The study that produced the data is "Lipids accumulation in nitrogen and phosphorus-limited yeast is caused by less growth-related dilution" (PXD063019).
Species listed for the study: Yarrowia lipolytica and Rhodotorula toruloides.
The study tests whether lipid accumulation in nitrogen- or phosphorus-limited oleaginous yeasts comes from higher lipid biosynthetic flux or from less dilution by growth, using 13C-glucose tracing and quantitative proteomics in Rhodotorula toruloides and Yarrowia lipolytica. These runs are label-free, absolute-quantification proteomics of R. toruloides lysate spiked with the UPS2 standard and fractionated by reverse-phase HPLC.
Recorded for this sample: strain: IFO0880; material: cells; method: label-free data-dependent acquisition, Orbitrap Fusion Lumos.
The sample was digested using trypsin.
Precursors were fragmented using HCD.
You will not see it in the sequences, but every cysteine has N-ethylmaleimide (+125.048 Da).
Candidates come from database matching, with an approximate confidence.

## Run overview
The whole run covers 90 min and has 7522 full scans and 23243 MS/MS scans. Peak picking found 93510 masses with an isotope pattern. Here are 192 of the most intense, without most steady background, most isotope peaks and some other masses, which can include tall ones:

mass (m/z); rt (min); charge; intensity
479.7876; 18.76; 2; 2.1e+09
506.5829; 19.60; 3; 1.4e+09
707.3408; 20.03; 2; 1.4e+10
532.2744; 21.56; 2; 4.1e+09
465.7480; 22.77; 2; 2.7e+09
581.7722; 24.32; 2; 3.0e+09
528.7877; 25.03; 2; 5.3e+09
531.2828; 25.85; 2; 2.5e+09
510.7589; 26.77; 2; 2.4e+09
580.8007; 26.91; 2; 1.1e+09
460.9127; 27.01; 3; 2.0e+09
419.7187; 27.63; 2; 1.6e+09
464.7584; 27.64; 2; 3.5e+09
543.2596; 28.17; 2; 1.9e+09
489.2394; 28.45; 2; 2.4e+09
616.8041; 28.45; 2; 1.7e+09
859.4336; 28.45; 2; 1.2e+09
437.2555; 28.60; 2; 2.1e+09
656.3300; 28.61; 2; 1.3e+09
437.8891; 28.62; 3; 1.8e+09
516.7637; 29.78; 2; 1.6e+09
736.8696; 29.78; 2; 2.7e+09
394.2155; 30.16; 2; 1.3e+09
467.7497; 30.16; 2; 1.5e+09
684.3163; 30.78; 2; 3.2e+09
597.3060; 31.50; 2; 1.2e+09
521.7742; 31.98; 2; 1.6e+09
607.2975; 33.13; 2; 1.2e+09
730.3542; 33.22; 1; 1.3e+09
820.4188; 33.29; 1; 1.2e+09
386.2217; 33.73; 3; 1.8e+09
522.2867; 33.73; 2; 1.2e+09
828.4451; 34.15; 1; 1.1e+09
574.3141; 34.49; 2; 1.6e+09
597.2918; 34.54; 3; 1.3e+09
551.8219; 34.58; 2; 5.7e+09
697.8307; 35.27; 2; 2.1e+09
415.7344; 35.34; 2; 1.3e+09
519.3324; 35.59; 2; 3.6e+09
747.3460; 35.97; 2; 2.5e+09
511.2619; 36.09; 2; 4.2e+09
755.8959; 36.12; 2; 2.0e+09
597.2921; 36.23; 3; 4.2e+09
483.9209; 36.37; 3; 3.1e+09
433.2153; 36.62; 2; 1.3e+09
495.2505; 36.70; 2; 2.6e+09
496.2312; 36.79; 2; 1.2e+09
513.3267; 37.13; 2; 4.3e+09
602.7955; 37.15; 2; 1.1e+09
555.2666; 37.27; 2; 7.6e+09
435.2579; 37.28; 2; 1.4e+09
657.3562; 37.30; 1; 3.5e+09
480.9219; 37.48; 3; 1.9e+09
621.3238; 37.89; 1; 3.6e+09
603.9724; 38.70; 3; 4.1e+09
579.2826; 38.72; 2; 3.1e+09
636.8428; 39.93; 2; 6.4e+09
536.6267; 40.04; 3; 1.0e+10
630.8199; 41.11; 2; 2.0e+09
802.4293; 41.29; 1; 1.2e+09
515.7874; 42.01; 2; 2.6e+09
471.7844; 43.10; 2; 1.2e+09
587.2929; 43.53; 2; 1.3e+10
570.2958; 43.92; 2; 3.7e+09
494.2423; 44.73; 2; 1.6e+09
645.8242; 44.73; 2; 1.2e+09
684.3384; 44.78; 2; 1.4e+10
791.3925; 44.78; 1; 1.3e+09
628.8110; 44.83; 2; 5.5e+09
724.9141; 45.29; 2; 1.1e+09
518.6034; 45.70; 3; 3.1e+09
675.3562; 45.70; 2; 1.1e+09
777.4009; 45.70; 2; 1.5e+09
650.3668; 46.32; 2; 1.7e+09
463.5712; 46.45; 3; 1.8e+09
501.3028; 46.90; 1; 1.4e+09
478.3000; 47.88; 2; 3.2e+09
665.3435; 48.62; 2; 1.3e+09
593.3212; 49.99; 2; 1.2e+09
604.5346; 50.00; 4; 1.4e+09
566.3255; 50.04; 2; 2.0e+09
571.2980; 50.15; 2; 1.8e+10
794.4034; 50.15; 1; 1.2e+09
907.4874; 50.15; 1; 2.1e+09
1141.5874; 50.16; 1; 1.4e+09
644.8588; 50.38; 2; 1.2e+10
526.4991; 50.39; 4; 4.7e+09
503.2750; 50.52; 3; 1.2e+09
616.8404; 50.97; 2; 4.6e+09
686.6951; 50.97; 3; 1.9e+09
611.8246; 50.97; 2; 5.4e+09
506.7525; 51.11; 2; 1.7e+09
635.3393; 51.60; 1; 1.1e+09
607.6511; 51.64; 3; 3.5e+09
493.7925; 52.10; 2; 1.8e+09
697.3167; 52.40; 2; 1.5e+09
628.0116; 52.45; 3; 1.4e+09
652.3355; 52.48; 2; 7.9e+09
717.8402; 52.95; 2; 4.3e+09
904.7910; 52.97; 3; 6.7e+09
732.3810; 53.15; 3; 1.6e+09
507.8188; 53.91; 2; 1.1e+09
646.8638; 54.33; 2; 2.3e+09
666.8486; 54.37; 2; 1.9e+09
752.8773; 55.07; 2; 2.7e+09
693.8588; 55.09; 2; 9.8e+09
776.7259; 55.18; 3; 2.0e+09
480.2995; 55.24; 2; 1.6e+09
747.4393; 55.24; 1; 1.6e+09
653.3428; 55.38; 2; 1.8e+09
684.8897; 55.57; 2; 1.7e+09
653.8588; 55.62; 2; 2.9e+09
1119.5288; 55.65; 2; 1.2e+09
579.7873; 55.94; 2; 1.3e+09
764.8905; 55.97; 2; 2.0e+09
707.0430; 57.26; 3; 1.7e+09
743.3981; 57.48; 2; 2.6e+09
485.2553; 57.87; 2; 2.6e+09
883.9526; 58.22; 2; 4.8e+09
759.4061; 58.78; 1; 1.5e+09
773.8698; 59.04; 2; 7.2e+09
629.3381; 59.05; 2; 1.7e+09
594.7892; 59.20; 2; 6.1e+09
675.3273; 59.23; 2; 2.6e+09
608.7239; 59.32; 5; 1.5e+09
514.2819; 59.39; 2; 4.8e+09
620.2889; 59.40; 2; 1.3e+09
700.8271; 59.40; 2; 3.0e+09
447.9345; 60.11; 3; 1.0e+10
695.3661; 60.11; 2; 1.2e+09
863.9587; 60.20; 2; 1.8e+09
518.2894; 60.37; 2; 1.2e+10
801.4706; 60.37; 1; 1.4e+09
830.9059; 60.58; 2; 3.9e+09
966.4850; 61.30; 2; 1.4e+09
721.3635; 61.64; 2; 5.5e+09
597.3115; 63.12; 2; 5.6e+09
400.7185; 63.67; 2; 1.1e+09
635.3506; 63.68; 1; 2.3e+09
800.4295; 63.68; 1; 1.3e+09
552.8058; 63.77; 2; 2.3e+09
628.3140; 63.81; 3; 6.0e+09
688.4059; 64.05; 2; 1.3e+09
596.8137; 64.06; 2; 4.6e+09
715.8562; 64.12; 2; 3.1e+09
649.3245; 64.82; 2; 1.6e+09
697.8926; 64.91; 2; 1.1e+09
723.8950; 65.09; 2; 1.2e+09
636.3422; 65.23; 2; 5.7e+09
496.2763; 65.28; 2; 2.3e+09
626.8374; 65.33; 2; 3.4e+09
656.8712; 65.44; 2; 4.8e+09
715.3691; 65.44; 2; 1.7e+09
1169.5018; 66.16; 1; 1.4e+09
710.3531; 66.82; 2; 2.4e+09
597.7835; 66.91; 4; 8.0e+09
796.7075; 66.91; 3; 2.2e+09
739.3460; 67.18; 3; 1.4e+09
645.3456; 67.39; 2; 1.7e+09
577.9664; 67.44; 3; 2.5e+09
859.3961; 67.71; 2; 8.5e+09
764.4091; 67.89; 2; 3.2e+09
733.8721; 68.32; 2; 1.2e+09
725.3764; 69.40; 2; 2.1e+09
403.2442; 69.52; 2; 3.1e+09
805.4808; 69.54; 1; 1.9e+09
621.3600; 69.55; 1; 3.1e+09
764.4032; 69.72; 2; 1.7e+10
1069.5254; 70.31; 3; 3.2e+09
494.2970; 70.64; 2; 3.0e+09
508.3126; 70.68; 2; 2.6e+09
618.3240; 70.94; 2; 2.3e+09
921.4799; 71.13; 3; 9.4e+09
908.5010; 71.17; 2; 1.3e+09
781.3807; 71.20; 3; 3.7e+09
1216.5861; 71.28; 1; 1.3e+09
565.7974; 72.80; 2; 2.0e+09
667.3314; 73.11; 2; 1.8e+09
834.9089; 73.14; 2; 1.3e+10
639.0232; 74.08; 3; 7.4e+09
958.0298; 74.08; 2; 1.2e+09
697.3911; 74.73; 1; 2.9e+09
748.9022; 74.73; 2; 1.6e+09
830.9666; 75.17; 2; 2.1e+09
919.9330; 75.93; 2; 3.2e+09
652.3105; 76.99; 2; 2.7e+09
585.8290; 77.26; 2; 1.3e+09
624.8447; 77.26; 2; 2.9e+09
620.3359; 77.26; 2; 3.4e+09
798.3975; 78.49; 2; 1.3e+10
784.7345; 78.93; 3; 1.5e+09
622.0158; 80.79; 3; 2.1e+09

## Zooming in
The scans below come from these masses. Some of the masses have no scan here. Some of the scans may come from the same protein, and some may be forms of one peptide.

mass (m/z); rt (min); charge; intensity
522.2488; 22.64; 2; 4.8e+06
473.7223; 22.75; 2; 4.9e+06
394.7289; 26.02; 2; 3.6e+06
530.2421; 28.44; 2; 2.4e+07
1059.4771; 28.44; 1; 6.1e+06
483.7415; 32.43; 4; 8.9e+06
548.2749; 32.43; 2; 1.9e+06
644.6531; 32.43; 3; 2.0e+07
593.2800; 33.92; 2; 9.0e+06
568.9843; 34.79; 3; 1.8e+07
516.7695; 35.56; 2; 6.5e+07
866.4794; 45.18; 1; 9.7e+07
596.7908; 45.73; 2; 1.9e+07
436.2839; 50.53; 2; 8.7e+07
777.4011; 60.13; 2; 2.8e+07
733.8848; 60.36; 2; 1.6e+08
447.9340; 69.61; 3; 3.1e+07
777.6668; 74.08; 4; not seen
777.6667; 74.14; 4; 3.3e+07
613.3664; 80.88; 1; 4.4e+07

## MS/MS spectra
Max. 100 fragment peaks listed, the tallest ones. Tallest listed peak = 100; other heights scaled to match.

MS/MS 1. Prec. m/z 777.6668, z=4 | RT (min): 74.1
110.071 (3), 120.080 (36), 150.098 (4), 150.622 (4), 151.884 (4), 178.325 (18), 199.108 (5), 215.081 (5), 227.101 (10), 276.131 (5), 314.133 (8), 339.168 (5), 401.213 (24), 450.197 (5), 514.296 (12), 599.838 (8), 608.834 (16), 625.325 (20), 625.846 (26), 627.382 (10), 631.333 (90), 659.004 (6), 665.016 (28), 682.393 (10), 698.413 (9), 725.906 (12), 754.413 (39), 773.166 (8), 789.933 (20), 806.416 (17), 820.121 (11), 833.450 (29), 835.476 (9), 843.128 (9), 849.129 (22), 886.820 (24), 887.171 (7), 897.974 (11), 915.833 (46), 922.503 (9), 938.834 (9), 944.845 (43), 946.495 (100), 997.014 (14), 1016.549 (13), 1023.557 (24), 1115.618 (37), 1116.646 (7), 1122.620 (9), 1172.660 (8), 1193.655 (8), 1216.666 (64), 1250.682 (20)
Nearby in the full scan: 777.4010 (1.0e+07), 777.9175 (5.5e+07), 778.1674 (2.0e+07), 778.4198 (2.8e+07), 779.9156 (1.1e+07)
Interpreted peaks: 401.213 y3 +PER; 514.296 y4 +I; 627.382 y5 +I; 698.413 y6 +A; 835.476 y7 +H; 922.503 y8 +S; 1023.557 y9 +T; 1122.620 y10 +V; 1193.655 y11 +A; 1250.682 y12 +G; 625.846 y12^2+; 682.393 y13^2+ +I; 725.906 y14^2+ +S; 754.413 y15^2+ +G; 789.933 y16^2+ +A; 833.450 y17^2+ +S; 897.974 y18^2+ +E; 946.495 y19^2+ +P; 631.333 y19^3+; 997.014 y20^2+ +T; 665.016 y20^3+; 820.121 y24^3+; 849.129 y25^3+ +S; 886.820 y26^3+ +L; 915.833 y27^3+ +S; 944.845 y28^3+ +S; 276.131 b3 +GAF; 450.197 b5 +SS; 806.416 b8 +LSR; 1016.549 b10 +PL; 1115.618 b11 +V; 1216.666 b12 +T; 608.834 b12^2+; 599.838 b12-18^2+; 773.166 parent-18^4+; 199.108 internal TP; 227.101 internal PE; 314.133 internal PES; 110.071 immonium H; 120.080 immonium F
Leading candidate: GAFSSLSRPLVTPESAGSIGAVTSHAIIPER 99%

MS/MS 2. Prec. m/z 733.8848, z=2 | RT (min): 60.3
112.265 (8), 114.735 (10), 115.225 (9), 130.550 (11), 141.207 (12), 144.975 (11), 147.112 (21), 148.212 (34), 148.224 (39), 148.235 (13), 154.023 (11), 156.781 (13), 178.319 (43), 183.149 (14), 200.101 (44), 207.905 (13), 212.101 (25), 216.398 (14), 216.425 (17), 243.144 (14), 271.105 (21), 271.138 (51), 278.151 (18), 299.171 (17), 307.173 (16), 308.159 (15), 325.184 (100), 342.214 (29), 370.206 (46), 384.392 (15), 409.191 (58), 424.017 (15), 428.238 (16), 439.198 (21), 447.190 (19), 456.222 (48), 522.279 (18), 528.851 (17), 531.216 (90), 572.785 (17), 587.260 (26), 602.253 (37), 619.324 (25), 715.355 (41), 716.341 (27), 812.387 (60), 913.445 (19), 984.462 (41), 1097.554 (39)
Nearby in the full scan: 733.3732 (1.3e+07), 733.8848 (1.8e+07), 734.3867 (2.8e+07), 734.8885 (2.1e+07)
Interpreted peaks: 271.105 y2 +DH; 531.216 y4 +PY; 602.253 y5 +A; 812.387 y7 +PI; 984.462 y9 +AT; 1097.554 y10 +I; 200.101 b3 +AGA; 271.138 b4 +A; 370.206 b5 +V; 243.144 a4; 299.171 internal GAAV
Leading candidate: AGAAVIATPIAPYDH 99%

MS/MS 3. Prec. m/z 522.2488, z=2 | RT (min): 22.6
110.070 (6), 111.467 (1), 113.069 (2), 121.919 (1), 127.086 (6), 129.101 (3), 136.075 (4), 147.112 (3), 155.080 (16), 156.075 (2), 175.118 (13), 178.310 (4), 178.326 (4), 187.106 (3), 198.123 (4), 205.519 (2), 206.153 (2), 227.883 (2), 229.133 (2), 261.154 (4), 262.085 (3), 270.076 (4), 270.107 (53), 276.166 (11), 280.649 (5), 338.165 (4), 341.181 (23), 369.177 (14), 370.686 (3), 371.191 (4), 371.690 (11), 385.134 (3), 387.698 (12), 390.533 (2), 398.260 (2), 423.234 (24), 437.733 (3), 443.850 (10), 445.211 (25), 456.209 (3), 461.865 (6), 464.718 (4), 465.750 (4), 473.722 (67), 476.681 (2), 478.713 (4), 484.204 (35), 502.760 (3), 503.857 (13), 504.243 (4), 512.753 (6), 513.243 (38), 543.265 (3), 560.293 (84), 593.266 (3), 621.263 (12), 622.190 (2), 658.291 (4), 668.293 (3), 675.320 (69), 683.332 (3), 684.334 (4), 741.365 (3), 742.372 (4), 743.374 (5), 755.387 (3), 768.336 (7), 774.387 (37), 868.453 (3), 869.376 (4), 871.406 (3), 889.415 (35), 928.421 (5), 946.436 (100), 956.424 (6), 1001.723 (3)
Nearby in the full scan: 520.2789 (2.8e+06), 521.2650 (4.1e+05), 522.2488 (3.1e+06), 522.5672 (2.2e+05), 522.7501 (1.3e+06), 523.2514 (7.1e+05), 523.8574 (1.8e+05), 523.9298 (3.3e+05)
Interpreted peaks: 175.118 y1 +R; 276.166 y2 +T; 423.234 y3 +F; 560.293 y4 +H; 280.649 y4^2+; 675.320 y5 +D; 338.165 y5^2+; 774.387 y6 +V; 387.698 y6^2+; 889.415 y7 +D; 445.211 y7^2+; 946.436 y8 +G; 473.722 y8^2+; 155.080 b2 +PG; 270.107 b3 +D; 369.177 b4 +V; 484.204 b5 +D; 621.263 b6 +H; 768.336 b7 +F; 869.376 b8 +T; 543.265 y4-17; 658.291 y5-17; 871.406 y7-18; 928.421 y8-18; 464.718 y8-18^2+; 127.086 a2; 341.181 a4; 456.209 a5; 593.266 a6; 513.243 parent-18^2+; 110.070 immonium H
Leading candidate: PGDVDHFTR 99%

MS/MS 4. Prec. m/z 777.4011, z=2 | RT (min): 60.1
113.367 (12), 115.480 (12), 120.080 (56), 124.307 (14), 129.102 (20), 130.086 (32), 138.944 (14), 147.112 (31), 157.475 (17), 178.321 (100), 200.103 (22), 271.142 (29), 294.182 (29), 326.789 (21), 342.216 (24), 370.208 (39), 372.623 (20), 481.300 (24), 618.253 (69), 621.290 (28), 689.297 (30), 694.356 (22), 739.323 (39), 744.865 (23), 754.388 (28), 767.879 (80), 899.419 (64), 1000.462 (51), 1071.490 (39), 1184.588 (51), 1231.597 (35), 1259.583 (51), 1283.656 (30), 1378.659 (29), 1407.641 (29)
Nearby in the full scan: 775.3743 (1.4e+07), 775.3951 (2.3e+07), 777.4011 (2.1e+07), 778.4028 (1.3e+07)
Against scan 2, this peptide measures about 87.03 Da heavier. Recurring here: scan 2's b3, b4 and b5. Moved by the same mass: scan 2's y4 to 618.253 (y5 here), y5 to 689.297 (y6 here), y7 to 899.419 (y8 here), y9 to 1071.490 (y10 here), y10 to 1184.588 (y11 here).
Interpreted peaks: 618.253 y5; 689.297 y6 +A; 899.419 y8 +PI; 1000.462 y9 +T; 1071.490 y10 +A; 1184.588 y11 +I; 1283.656 y12 +V; 200.103 b3 +AGA; 271.142 b4 +A; 370.208 b5 +V
Leading candidate: AGAAVIATPIAPYDHS 99%

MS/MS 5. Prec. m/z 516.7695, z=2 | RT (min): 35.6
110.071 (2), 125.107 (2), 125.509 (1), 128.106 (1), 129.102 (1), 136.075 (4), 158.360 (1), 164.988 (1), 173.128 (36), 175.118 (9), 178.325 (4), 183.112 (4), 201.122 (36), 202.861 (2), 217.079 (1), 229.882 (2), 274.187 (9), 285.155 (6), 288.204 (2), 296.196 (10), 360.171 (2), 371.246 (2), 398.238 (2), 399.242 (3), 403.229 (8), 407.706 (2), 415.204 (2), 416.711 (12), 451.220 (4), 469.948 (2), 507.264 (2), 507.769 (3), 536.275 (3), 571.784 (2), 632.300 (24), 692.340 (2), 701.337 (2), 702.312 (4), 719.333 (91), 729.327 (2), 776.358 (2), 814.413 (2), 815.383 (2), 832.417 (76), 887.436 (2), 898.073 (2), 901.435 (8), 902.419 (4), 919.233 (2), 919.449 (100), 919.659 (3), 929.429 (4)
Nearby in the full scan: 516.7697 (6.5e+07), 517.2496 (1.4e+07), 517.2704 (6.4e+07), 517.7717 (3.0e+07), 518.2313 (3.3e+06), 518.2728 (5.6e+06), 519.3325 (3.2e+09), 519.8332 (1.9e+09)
Interpreted peaks: 175.118 y1 +R; 274.187 y2 +V; 403.229 y3 +E; 632.300 y5 +ND; 719.333 y6 +S; 360.171 y6^2+; 832.417 y7 +L; 416.711 y7^2+; 919.449 y8 +S; 201.122 b2 +IS; 702.312 y6-17; 814.413 y7-18; 815.383 y7-17; 407.706 y7-18^2+; 901.435 y8-18; 902.419 y8-17; 451.220 y8-18^2+; 183.112 b2-18; 296.196 b3-18; 173.128 a2; 507.769 parent-18^2+
Leading candidate: ISLSNDEVR 99%

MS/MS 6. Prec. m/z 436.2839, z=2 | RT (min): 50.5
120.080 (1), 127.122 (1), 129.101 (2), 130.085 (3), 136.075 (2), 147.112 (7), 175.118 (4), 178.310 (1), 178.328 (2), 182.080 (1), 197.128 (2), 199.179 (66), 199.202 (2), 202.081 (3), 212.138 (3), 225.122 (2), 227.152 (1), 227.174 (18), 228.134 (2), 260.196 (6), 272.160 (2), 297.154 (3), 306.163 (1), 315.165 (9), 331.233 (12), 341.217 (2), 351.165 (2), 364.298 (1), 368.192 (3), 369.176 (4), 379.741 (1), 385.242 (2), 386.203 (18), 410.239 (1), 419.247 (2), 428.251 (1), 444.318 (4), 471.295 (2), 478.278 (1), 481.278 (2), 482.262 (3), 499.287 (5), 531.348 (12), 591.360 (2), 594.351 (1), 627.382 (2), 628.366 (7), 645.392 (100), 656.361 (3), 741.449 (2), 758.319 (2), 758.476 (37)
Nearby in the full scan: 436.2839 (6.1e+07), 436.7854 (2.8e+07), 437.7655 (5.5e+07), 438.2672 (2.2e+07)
Interpreted peaks: 147.112 y1 +K; 260.196 y2 +I; 331.233 y3 +A; 444.318 y4 +I; 531.348 y5 +S; 645.392 y6 +N; 758.476 y7 +L; 379.741 y7^2+; 227.174 b2 +LL; 341.217 b3 +N; 428.251 b4 +S; 129.101 y1-18; 130.085 y1-17; 627.382 y6-18; 628.366 y6-17; 741.449 y7-17; 410.239 b4-18; 199.179 a2; 202.081 internal NS; 228.134 internal LN; 272.160 internal SIA; 297.154 internal LNS-18; 315.165 internal LNS; 385.242 internal SIAI; 386.203 internal NSIA
Leading candidate: LLNSIAIK 99%

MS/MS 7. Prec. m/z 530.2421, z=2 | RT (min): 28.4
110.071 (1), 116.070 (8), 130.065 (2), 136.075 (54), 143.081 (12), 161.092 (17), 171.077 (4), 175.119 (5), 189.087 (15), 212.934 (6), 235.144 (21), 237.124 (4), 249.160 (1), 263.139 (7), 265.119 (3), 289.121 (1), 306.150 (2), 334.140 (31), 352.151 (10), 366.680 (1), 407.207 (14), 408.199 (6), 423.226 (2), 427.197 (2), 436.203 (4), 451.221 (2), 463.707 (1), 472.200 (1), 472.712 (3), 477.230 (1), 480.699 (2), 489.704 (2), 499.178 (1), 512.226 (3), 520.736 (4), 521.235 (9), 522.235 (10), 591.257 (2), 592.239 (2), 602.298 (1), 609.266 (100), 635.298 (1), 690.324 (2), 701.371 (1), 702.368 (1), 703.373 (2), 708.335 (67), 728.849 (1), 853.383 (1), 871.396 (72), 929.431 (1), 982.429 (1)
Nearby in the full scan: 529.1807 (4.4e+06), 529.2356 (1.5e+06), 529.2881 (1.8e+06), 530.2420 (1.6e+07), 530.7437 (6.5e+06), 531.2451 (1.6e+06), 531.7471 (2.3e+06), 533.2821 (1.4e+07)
Interpreted peaks: 175.119 y1 +R; 407.207 y3 +TM; 522.235 y4 +D; 609.266 y5 +S; 708.335 y6 +V; 871.396 y7 +Y; 436.203 y7^2+; 189.087 b2 +ST; 352.151 b3 +Y; 451.221 b4 +V; 591.257 y5-18; 592.239 y5-17; 690.324 y6-18; 853.383 y7-18; 427.197 y7-18^2+; 171.077 b2-18; 334.140 b3-18; 161.092 a2; 423.226 a4; 521.235 parent-18^2+; 235.144 internal YV-28; 237.124 internal TY-28; 263.139 internal YV; 265.119 internal TY; 136.075 immonium Y
Leading candidate: STYVSDTMR 99%

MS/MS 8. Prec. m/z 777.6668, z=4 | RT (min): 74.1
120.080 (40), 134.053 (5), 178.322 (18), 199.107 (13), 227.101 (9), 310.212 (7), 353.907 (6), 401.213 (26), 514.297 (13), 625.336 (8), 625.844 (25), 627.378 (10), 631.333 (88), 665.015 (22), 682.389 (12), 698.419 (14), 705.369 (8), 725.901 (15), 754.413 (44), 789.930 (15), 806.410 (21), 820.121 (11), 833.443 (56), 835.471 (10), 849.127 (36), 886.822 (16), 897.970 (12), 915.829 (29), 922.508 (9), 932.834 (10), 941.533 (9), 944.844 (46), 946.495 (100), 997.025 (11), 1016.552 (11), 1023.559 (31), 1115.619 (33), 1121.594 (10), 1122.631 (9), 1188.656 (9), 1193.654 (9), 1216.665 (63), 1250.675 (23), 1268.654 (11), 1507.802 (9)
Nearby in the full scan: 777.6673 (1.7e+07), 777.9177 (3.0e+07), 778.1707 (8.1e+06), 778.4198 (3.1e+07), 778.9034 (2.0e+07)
Same precursor as scan 1 and at about the same time. The peaks in common include that scan's y19^3+, y20^2+, y20^3+, y24^3+, y25^3+, y26^3+, y27^3+ and y28^3+.
Interpreted peaks: 401.213 y3 +PER; 514.297 y4 +I; 627.378 y5 +I; 698.419 y6 +A; 835.471 y7 +H; 922.508 y8 +S; 1023.559 y9 +T; 1122.631 y10 +V; 1193.654 y11 +A; 1250.675 y12 +G; 625.844 y12^2+; 682.389 y13^2+ +I; 725.901 y14^2+ +S; 754.413 y15^2+ +G; 789.930 y16^2+ +A; 833.443 y17^2+ +S; 897.970 y18^2+ +E; 946.495 y19^2+ +P; 631.333 y19^3+; 997.025 y20^2+ +T; 665.015 y20^3+; 820.121 y24^3+; 849.127 y25^3+ +S; 886.822 y26^3+ +L; 915.829 y27^3+ +S; 944.844 y28^3+ +S; 806.410 b8; 1016.552 b10 +PL; 1115.619 b11 +V; 1216.665 b12 +T; 199.107 internal TP; 227.101 internal PE; 310.212 internal PLV; 120.080 immonium F
Leading candidate: GAFSSLSRPLVTPESAGSIGAVTSHAIIPER 99%

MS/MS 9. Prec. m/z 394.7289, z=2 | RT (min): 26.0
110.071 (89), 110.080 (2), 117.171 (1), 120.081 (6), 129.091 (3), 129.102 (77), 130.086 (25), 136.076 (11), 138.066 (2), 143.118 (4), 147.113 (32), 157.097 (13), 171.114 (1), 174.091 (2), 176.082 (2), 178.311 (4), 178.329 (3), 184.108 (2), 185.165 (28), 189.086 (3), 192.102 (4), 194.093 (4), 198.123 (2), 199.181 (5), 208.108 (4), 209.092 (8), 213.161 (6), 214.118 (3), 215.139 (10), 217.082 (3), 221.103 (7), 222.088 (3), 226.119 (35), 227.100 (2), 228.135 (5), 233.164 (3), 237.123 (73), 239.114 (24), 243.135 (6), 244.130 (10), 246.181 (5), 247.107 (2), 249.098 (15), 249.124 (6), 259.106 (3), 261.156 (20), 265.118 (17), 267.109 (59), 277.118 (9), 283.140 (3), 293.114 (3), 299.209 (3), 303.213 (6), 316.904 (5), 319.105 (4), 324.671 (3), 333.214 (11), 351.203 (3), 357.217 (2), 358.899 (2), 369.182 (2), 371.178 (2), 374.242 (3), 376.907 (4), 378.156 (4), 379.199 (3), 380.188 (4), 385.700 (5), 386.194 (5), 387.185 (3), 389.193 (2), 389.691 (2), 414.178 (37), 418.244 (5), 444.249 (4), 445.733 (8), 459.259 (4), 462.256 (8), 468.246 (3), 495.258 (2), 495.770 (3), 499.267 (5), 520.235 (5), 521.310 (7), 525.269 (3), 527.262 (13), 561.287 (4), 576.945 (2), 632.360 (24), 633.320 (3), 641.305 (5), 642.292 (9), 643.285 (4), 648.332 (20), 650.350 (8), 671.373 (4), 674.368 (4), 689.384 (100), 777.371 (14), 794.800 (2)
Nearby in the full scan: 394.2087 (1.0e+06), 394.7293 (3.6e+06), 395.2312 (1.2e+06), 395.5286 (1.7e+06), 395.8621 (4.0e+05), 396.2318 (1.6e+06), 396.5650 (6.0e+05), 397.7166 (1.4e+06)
Interpreted peaks: 147.113 y1 +K; 246.181 y2 +V; 333.214 y3 +S; 462.256 y4 +E; 632.360 y6 +GI; 689.384 y7 +G; 157.097 b2 +VG; 214.118 b3 +G; 130.086 y1-17; 444.249 y4-18; 671.373 y7-18; 525.269 b6-18; 129.102 a2; 228.135 internal GGI; 387.185 internal GIES
Leading candidate: VGGIESVK 98%

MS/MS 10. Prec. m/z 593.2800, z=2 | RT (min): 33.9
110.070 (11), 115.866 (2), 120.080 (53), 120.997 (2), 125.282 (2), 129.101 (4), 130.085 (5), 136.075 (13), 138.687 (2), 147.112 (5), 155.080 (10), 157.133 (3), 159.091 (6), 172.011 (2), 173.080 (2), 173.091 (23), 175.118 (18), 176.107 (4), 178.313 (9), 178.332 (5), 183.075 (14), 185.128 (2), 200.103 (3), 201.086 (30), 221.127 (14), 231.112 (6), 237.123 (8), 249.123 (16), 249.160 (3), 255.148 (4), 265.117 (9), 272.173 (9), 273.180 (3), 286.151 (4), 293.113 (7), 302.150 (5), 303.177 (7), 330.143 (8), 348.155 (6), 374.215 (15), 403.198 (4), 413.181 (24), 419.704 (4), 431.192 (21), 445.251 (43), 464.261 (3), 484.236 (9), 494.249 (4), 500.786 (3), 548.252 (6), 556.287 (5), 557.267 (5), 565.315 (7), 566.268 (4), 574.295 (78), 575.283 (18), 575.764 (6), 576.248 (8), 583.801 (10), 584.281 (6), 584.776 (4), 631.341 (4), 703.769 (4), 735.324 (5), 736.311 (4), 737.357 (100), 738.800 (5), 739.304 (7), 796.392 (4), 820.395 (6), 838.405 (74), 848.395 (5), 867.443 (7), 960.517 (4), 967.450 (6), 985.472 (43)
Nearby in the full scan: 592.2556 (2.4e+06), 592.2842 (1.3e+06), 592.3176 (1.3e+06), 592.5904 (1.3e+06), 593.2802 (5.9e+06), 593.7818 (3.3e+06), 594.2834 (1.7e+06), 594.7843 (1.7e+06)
Interpreted peaks: 175.118 y1 +R; 303.177 y2 +Q; 374.215 y3 +A; 445.251 y4 +A; 574.295 y5 +E; 737.357 y6 +Y; 838.405 y7 +T; 419.704 y7^2+; 985.472 y8 +F; 201.086 b2 +EA; 348.155 b3 +F; 286.151 y2-17; 556.287 y5-18; 557.267 y5-17; 820.395 y7-18; 484.236 y8-18^2+; 183.075 b2-18; 330.143 b3-18; 431.192 b4-18; 173.091 a2; 200.103 internal AQ; 221.127 internal FT-28; 231.112 internal FT-18; 237.123 internal TY-28; 249.123 internal FT; 265.117 internal TY; 293.113 internal YE; 120.080 immonium F; 136.075 immonium Y
Leading candidate: EAFTYEAAQR 99%

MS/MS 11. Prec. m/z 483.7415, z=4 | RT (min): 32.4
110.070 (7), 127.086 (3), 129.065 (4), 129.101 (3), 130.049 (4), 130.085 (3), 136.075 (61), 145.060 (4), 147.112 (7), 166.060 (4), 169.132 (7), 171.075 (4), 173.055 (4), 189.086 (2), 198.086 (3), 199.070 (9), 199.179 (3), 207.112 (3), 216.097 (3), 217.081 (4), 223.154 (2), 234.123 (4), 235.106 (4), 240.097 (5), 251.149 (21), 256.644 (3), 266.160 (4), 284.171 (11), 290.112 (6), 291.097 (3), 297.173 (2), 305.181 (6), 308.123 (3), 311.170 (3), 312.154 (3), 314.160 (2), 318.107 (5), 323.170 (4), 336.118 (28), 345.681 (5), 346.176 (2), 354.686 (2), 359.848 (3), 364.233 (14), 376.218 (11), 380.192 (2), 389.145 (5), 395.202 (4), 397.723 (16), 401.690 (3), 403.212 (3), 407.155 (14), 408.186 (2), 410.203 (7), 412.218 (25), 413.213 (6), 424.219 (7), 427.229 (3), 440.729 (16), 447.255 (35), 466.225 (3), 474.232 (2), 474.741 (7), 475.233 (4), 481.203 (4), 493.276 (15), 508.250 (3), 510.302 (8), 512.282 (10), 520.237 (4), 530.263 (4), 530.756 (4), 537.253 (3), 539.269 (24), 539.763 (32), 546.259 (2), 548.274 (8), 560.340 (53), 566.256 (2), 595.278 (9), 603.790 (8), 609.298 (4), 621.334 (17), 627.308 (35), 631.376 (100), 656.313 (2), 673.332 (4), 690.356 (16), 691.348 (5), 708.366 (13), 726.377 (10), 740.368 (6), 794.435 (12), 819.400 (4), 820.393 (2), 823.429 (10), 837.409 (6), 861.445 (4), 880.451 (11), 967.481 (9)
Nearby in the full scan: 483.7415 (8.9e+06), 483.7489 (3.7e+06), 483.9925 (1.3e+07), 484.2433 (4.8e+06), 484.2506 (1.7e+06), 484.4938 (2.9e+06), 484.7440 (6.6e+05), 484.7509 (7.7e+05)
Interpreted peaks: 147.112 y1 +K; 284.171 y2 +H; 413.213 y3 +E; 207.112 y3^2+; 512.282 y4 +V; 256.644 y4^2+; 627.308 y5 +D; 314.160 y5^2+; 726.377 y6 +V; 823.429 y7 +P; 412.218 y7^2+; 880.451 y8 +G; 440.729 y8^2+; 967.481 y9 +S; 548.274 y10^2+ +Q; 656.313 y12^2+ +SE; 251.149 b2 +IH; 364.233 b3 +L; 493.276 b4 +E; 621.334 b5 +Q; 311.170 b5^2+; 708.366 b6 +S; 354.686 b6^2+; 837.409 b7 +E; 603.790 b11^2+; 129.101 y1-18; 130.085 y1-17; 266.160 y2-18; 395.202 y3-18; 609.298 y5-18; 403.212 y7-18^2+; 539.269 y10-18^2+; 539.763 y10-17^2+; 690.356 b6-18; 345.681 b6-18^2+; 346.176 b6-17^2+; 819.400 b7-18; 410.203 b7-18^2+; 474.232 b8-18^2+; 546.259 b10-18^2+; 595.278 b11-17^2+; 223.154 a2; 145.060 internal SG; 189.086 internal SE-28; 198.086 internal QS-18; 199.070 internal SE-18; 216.097 internal QS; 217.081 internal SE; 312.154 internal PVD; 380.192 internal HLE; 481.203 internal DVEH; 508.250 internal HLEQ; 110.070 immonium H
Leading candidate: IHLEQSEQSGPVDVEHK 99%
Likely co-fragmented peptide: DGYALAAGTK/2 at m/z 483.75, with 173.055 b2; 305.181 y3; 336.118 b3; 376.218 y4; 407.155 b4; 447.255 y5; 520.237 b5; 560.340 y6; 631.376 y7; 794.435 y8

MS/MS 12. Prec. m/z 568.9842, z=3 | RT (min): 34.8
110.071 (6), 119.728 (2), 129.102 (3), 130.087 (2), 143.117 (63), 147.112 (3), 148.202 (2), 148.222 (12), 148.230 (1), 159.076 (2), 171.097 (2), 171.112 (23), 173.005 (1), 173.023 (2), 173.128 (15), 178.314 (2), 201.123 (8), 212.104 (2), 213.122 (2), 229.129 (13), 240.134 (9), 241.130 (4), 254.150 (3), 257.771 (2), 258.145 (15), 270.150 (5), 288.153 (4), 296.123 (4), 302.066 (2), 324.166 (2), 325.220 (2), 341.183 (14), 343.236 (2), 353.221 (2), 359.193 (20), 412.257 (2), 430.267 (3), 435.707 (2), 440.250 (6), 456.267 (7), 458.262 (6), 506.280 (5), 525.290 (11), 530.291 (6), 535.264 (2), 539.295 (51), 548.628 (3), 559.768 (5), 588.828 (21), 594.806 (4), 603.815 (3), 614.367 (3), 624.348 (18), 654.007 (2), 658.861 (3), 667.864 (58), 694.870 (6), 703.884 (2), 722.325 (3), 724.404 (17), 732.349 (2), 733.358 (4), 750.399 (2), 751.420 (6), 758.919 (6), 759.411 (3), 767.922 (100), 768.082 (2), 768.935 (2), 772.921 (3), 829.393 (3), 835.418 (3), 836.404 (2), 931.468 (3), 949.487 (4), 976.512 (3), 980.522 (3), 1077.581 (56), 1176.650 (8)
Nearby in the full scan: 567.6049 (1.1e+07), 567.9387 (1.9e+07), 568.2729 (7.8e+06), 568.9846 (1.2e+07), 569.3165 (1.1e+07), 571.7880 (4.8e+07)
Interpreted peaks: 147.112 y1 +K; 359.193 y3 +PD; 614.367 y5 +RV; 751.420 y6 +H; 440.250 y7^2+ +Q; 980.522 y8 +T; 1077.581 y9 +P; 539.295 y9^2+; 1176.650 y10 +V; 588.828 y10^2+; 667.864 y12^2+ +SA; 724.404 y13^2+ +L; 767.922 y14^2+ +S; 171.112 b2 +AV; 258.145 b3 +S; 458.262 b5 +LS; 624.348 b12^2+; 129.102 y1-18; 130.087 y1-17; 341.183 y3-18; 171.097 y3-18^2+; 530.291 y9-18^2+; 658.861 y12-18^2+; 758.919 y14-18^2+; 759.411 y14-17^2+; 240.134 b3-18; 353.221 b4-18; 143.117 a2; 430.267 a5; 159.076 internal SA; 173.128 internal SL-28; 201.123 internal SL; 288.153 internal SLS; 110.071 immonium H
Leading candidate: AVSLSAVPTQHRVPDK 99%

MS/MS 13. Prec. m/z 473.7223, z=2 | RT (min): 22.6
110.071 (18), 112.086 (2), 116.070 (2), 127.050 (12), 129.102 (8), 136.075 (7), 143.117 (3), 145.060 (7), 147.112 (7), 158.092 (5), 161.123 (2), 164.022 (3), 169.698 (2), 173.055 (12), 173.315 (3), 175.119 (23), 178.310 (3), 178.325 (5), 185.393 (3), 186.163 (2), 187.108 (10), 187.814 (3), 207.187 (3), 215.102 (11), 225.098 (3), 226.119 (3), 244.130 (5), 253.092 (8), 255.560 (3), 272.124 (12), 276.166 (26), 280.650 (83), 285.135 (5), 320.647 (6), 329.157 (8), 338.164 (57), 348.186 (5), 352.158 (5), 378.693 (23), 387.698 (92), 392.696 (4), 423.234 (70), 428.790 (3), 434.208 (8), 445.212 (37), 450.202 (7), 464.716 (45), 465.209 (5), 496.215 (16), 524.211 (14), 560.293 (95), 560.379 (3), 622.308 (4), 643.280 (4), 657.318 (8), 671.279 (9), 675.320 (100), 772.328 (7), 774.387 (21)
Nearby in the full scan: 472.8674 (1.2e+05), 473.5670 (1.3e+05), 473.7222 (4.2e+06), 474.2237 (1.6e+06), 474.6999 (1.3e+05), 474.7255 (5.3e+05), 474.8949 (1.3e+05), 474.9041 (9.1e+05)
Against scan 3, this peptide measures about 97.05 Da lighter. Shared peaks include scan 3's y3, y4, y4^2+, y5, y5^2+, y6, y6^2+ and y7^2+. Shifted by that mass: scan 3's b3 to 173.055 (b2 here), b4 to 272.124 (b3 here), b6 to 524.211 (b5 here), b7 to 671.279 (b6 here), b8 to 772.328 (b7 here).
Interpreted peaks: 175.119 y1 +R; 276.166 y2 +T; 423.234 y3 +F; 560.293 y4 +H; 280.650 y4^2+; 675.320 y5 +D; 338.164 y5^2+; 774.387 y6 +V; 387.698 y6^2+; 445.212 y7^2+ +D; 173.055 b2 +GD; 272.124 b3 +V; 524.211 b5 +DH; 671.279 b6 +F; 772.328 b7 +T; 158.092 y1-17; 329.157 y5-18^2+; 378.693 y6-18^2+; 145.060 a2; 244.130 a3; 496.215 a5; 643.280 a6; 464.716 parent-18^2+; 465.209 parent-17^2+; 187.108 internal DV-28; 215.102 internal DV; 225.098 internal DH-28; 253.092 internal DH; 285.135 internal HF; 352.158 internal VDH; 110.071 immonium H; 112.086 immonium R-17
Leading candidate: GDVDHFTR 99%

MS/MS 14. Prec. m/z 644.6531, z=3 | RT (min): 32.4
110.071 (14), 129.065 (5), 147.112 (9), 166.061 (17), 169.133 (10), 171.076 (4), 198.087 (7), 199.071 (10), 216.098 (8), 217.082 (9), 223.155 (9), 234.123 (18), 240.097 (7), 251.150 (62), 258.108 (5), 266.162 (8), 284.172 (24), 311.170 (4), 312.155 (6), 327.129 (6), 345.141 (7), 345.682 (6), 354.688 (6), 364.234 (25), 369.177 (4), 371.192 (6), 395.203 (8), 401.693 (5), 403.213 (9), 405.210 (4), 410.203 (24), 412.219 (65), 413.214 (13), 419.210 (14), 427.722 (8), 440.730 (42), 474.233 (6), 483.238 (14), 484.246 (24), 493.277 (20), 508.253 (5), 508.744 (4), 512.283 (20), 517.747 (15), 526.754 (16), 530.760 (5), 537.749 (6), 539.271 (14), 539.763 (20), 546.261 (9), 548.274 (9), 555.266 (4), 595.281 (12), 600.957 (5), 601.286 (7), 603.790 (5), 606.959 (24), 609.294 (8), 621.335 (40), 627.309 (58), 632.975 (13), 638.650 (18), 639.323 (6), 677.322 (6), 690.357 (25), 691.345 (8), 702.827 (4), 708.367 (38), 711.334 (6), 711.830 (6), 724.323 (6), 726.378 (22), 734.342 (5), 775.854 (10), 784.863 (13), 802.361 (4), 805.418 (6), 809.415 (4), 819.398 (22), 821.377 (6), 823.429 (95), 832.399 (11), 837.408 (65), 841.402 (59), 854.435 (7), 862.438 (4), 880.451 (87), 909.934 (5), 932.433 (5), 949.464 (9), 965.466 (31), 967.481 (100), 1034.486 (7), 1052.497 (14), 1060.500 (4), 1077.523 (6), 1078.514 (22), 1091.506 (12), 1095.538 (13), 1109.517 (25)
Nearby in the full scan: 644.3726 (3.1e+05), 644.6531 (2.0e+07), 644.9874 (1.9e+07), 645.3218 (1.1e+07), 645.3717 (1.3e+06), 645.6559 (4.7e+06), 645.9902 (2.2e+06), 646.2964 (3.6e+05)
Same neutral mass as scan 11, in a different charge state and at about the same time. Recurring here: scan 11's y5, y6, y7, y7^2+, y8, y8^2+, y9 and y10^2+.
Interpreted peaks: 147.112 y1 +K; 284.172 y2 +H; 413.214 y3 +E; 512.283 y4 +V; 627.309 y5 +D; 726.378 y6 +V; 823.429 y7 +P; 412.219 y7^2+; 880.451 y8 +G; 440.730 y8^2+; 967.481 y9 +S; 484.246 y9^2+; 1095.538 y10 +Q; 548.274 y10^2+; 784.863 y14^2+; 841.402 y15^2+ +L; 909.934 y16^2+ +H; 606.959 y16^3+; 251.150 b2 +IH; 364.234 b3 +L; 493.277 b4 +E; 621.335 b5 +Q; 311.170 b5^2+; 708.367 b6 +S; 354.688 b6^2+; 837.408 b7 +E; 419.210 b7^2+; 965.466 b8 +Q; 483.238 b8^2+; 1052.497 b9 +S; 526.754 b9^2+; 1109.517 b10 +G; 555.266 b10^2+; 603.790 b11^2+ +P; 266.162 y2-18; 395.203 y3-18; 609.294 y5-18; 805.418 y7-18; 403.213 y7-18^2+; 862.438 y8-18; 949.464 y9-18; 1077.523 y10-18; 1078.514 y10-17; 539.271 y10-18^2+; 539.763 y10-17^2+; 711.334 y13-18^2+; 711.830 y13-17^2+; 775.854 y14-18^2+; 832.399 y15-18^2+; 690.357 b6-18; 691.345 b6-17; 345.682 b6-18^2+; 819.398 b7-18; 410.203 b7-18^2+; 474.233 b8-18^2+; 1034.486 b9-18; 517.747 b9-18^2+; 1091.506 b10-18; 546.261 b10-18^2+; 595.281 b11-17^2+; 223.155 a2; 809.415 a7; 638.650 parent-18^3+; 198.087 internal QS-18; 199.071 internal SE-18; 216.098 internal QS; 217.082 internal SE; 240.097 internal EQ-18; 258.108 internal EQ; 312.155 internal PVD; 327.129 internal EQS-18; 345.141 internal EQS; 369.177 internal GPVD; 371.192 internal LEQ; 508.253 internal HLEQ; 677.322 internal PVDVEH; 110.071 immonium H
Leading candidate: IHLEQSEQSGPVDVEHK 99%

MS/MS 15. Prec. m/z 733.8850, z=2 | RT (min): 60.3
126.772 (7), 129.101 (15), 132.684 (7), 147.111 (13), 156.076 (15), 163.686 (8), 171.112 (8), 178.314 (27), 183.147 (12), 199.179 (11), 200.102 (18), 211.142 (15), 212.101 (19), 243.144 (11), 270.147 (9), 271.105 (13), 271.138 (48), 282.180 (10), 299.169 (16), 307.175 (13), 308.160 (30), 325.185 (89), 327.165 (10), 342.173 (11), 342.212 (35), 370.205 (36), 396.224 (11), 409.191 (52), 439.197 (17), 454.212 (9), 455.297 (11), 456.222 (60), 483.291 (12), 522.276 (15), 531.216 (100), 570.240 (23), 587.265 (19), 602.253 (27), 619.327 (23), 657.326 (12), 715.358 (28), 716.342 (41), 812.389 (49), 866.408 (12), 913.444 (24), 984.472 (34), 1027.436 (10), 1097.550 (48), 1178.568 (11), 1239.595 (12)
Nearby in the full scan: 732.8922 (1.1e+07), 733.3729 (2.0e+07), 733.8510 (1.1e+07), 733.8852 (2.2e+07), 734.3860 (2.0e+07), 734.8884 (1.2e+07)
The same precursor as scan 2 and at about the same time. Recurring here: scan 2's b4, b5, y2, y4, y5, y7, y9 and y10.
Interpreted peaks: 156.076 y1 +H; 271.105 y2 +D; 531.216 y4 +PY; 602.253 y5 +A; 812.389 y7 +PI; 913.444 y8 +T; 984.472 y9 +A; 1097.550 y10 +I; 200.102 b3 +AGA; 271.138 b4 +A; 370.205 b5 +V; 483.291 b6 +I; 243.144 a4; 342.212 a5; 455.297 a6; 282.180 internal PIA; 299.169 internal GAAV
Leading candidate: AGAAVIATPIAPYDH 99%

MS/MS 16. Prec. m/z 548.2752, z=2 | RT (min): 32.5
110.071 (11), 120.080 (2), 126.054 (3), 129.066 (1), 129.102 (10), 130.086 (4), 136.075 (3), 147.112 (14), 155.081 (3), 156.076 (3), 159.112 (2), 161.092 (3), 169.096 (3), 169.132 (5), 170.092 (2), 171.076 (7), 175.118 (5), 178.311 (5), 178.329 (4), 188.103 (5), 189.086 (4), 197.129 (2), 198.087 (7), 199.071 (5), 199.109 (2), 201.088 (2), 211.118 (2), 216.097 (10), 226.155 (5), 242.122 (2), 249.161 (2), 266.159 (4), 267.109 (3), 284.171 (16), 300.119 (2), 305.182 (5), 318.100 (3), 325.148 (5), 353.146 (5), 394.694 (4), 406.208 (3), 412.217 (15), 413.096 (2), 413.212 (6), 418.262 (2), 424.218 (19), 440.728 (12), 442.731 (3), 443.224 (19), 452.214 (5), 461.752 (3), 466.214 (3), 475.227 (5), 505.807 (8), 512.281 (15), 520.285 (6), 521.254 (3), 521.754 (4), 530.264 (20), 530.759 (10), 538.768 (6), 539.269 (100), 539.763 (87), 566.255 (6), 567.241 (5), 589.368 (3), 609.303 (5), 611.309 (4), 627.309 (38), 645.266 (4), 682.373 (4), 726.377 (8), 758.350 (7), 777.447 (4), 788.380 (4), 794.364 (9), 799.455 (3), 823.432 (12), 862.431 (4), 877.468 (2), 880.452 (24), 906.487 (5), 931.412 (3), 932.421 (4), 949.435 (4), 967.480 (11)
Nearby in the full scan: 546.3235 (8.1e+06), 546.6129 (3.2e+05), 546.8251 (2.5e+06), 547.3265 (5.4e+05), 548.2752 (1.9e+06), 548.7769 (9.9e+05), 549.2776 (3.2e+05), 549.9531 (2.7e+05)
Against scan 11, the neutral mass is about 836.40 Da lighter. The two peak together, so the shorter may have broken off the longer in the ion source. The peaks in common include that scan's y4, y5, y6, y7, y7^2+, y8, y8^2+ and y9.
Interpreted peaks: 147.112 y1 +K; 284.171 y2 +H; 413.212 y3 +E; 512.281 y4 +V; 627.309 y5 +D; 726.377 y6 +V; 823.432 y7 +P; 412.217 y7^2+; 880.452 y8 +G; 440.728 y8^2+; 967.480 y9 +S; 216.097 b2 +QS; 949.435 b9; 475.227 b9^2+; 129.102 y1-18; 130.086 y1-17; 266.159 y2-18; 609.303 y5-18; 862.431 y8-18; 198.087 b2-18; 199.071 b2-17; 353.146 b4-17; 452.214 b5-17; 566.255 b6-18; 567.241 b6-17; 794.364 b8-18; 466.214 b9-18^2+; 188.103 a2; 539.269 parent-18^2+; 539.763 parent-17^2+; 155.081 internal GP; 169.132 internal PV-28; 197.129 internal PV; 267.109 internal EH; 110.071 immonium H
Leading candidate: QSGPVDVEHK 99%

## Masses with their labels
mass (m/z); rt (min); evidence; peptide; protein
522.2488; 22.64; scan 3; PGDVDHFTR; MET3
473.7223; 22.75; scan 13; GDVDHFTR; MET3
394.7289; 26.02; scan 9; VGGIESVK; phosphoinositide 5-phosphatase (A0A2T0A6Y6)
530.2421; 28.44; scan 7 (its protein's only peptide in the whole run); STYVSDTMR; Uncharacterized protein (A0A2T0A8X5) (rests on one peptide)
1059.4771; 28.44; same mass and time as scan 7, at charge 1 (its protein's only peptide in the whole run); STYVSDTMR; Uncharacterized protein (A0A2T0A8X5) (rests on one peptide)
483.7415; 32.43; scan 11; IHLEQSEQSGPVDVEHK; Ribosomal RNA-processing protein 44 (A0A0K3C816)
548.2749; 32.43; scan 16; QSGPVDVEHK; Ribosomal RNA-processing protein 44 (A0A0K3C816)
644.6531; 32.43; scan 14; IHLEQSEQSGPVDVEHK; Ribosomal RNA-processing protein 44 (A0A0K3C816)
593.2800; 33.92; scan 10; EAFTYEAAQR; Ribosomal RNA-processing protein 44 (A0A0K3C816)
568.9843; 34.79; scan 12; AVSLSAVPTQHRVPDK; Endonuclease/exonuclease/phosphatase (A0A2T0A6Z0)
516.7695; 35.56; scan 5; ISLSNDEVR; phosphoinositide 5-phosphatase (A0A2T0A6Y6)
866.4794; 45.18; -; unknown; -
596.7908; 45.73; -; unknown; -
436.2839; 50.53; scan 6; LLNSIAIK; Ribosomal RNA-processing protein 44 (A0A0K3C816)
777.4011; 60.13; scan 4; AGAAVIATPIAPYDHS; MET3
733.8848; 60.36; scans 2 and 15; AGAAVIATPIAPYDH; MET3
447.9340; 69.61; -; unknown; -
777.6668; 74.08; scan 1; GAFSSLSRPLVTPESAGSIGAVTSHAIIPER; Endonuclease/exonuclease/phosphatase (A0A2T0A6Z0)
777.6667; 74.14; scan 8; GAFSSLSRPLVTPESAGSIGAVTSHAIIPER; Endonuclease/exonuclease/phosphatase (A0A2T0A6Z0)
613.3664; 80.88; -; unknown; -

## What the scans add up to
- Scans 1, 8 and 12: 2 peptides of Endonuclease/exonuclease/phosphatase (AAT19DRAFT_15253, A0A2T0A6Z0). These scans cover residues 339-354 and 397-427 of its 932 residues.
- Scans 2, 3, 4, 13 and 15: 4 peptides of Sulfate adenylyltransferase (MET3, A0A061AY81). These scans cover residues 233-241 and 469-484 of its 579 residues.
- Scans 5 and 9: 2 peptides of phosphoinositide 5-phosphatase (AAT19DRAFT_15340, A0A2T0A6Y6). These scans cover residues 438-445 and 817-825 of its 1153 residues.
- Scans 6, 10, 11, 14 and 16: 4 peptides of Ribosomal RNA-processing protein 44 (FGENESH: predicted gene_3.156, A0A0K3C816). These scans cover residues 652-661, 678-685 and 705-721 of its 1020 residues.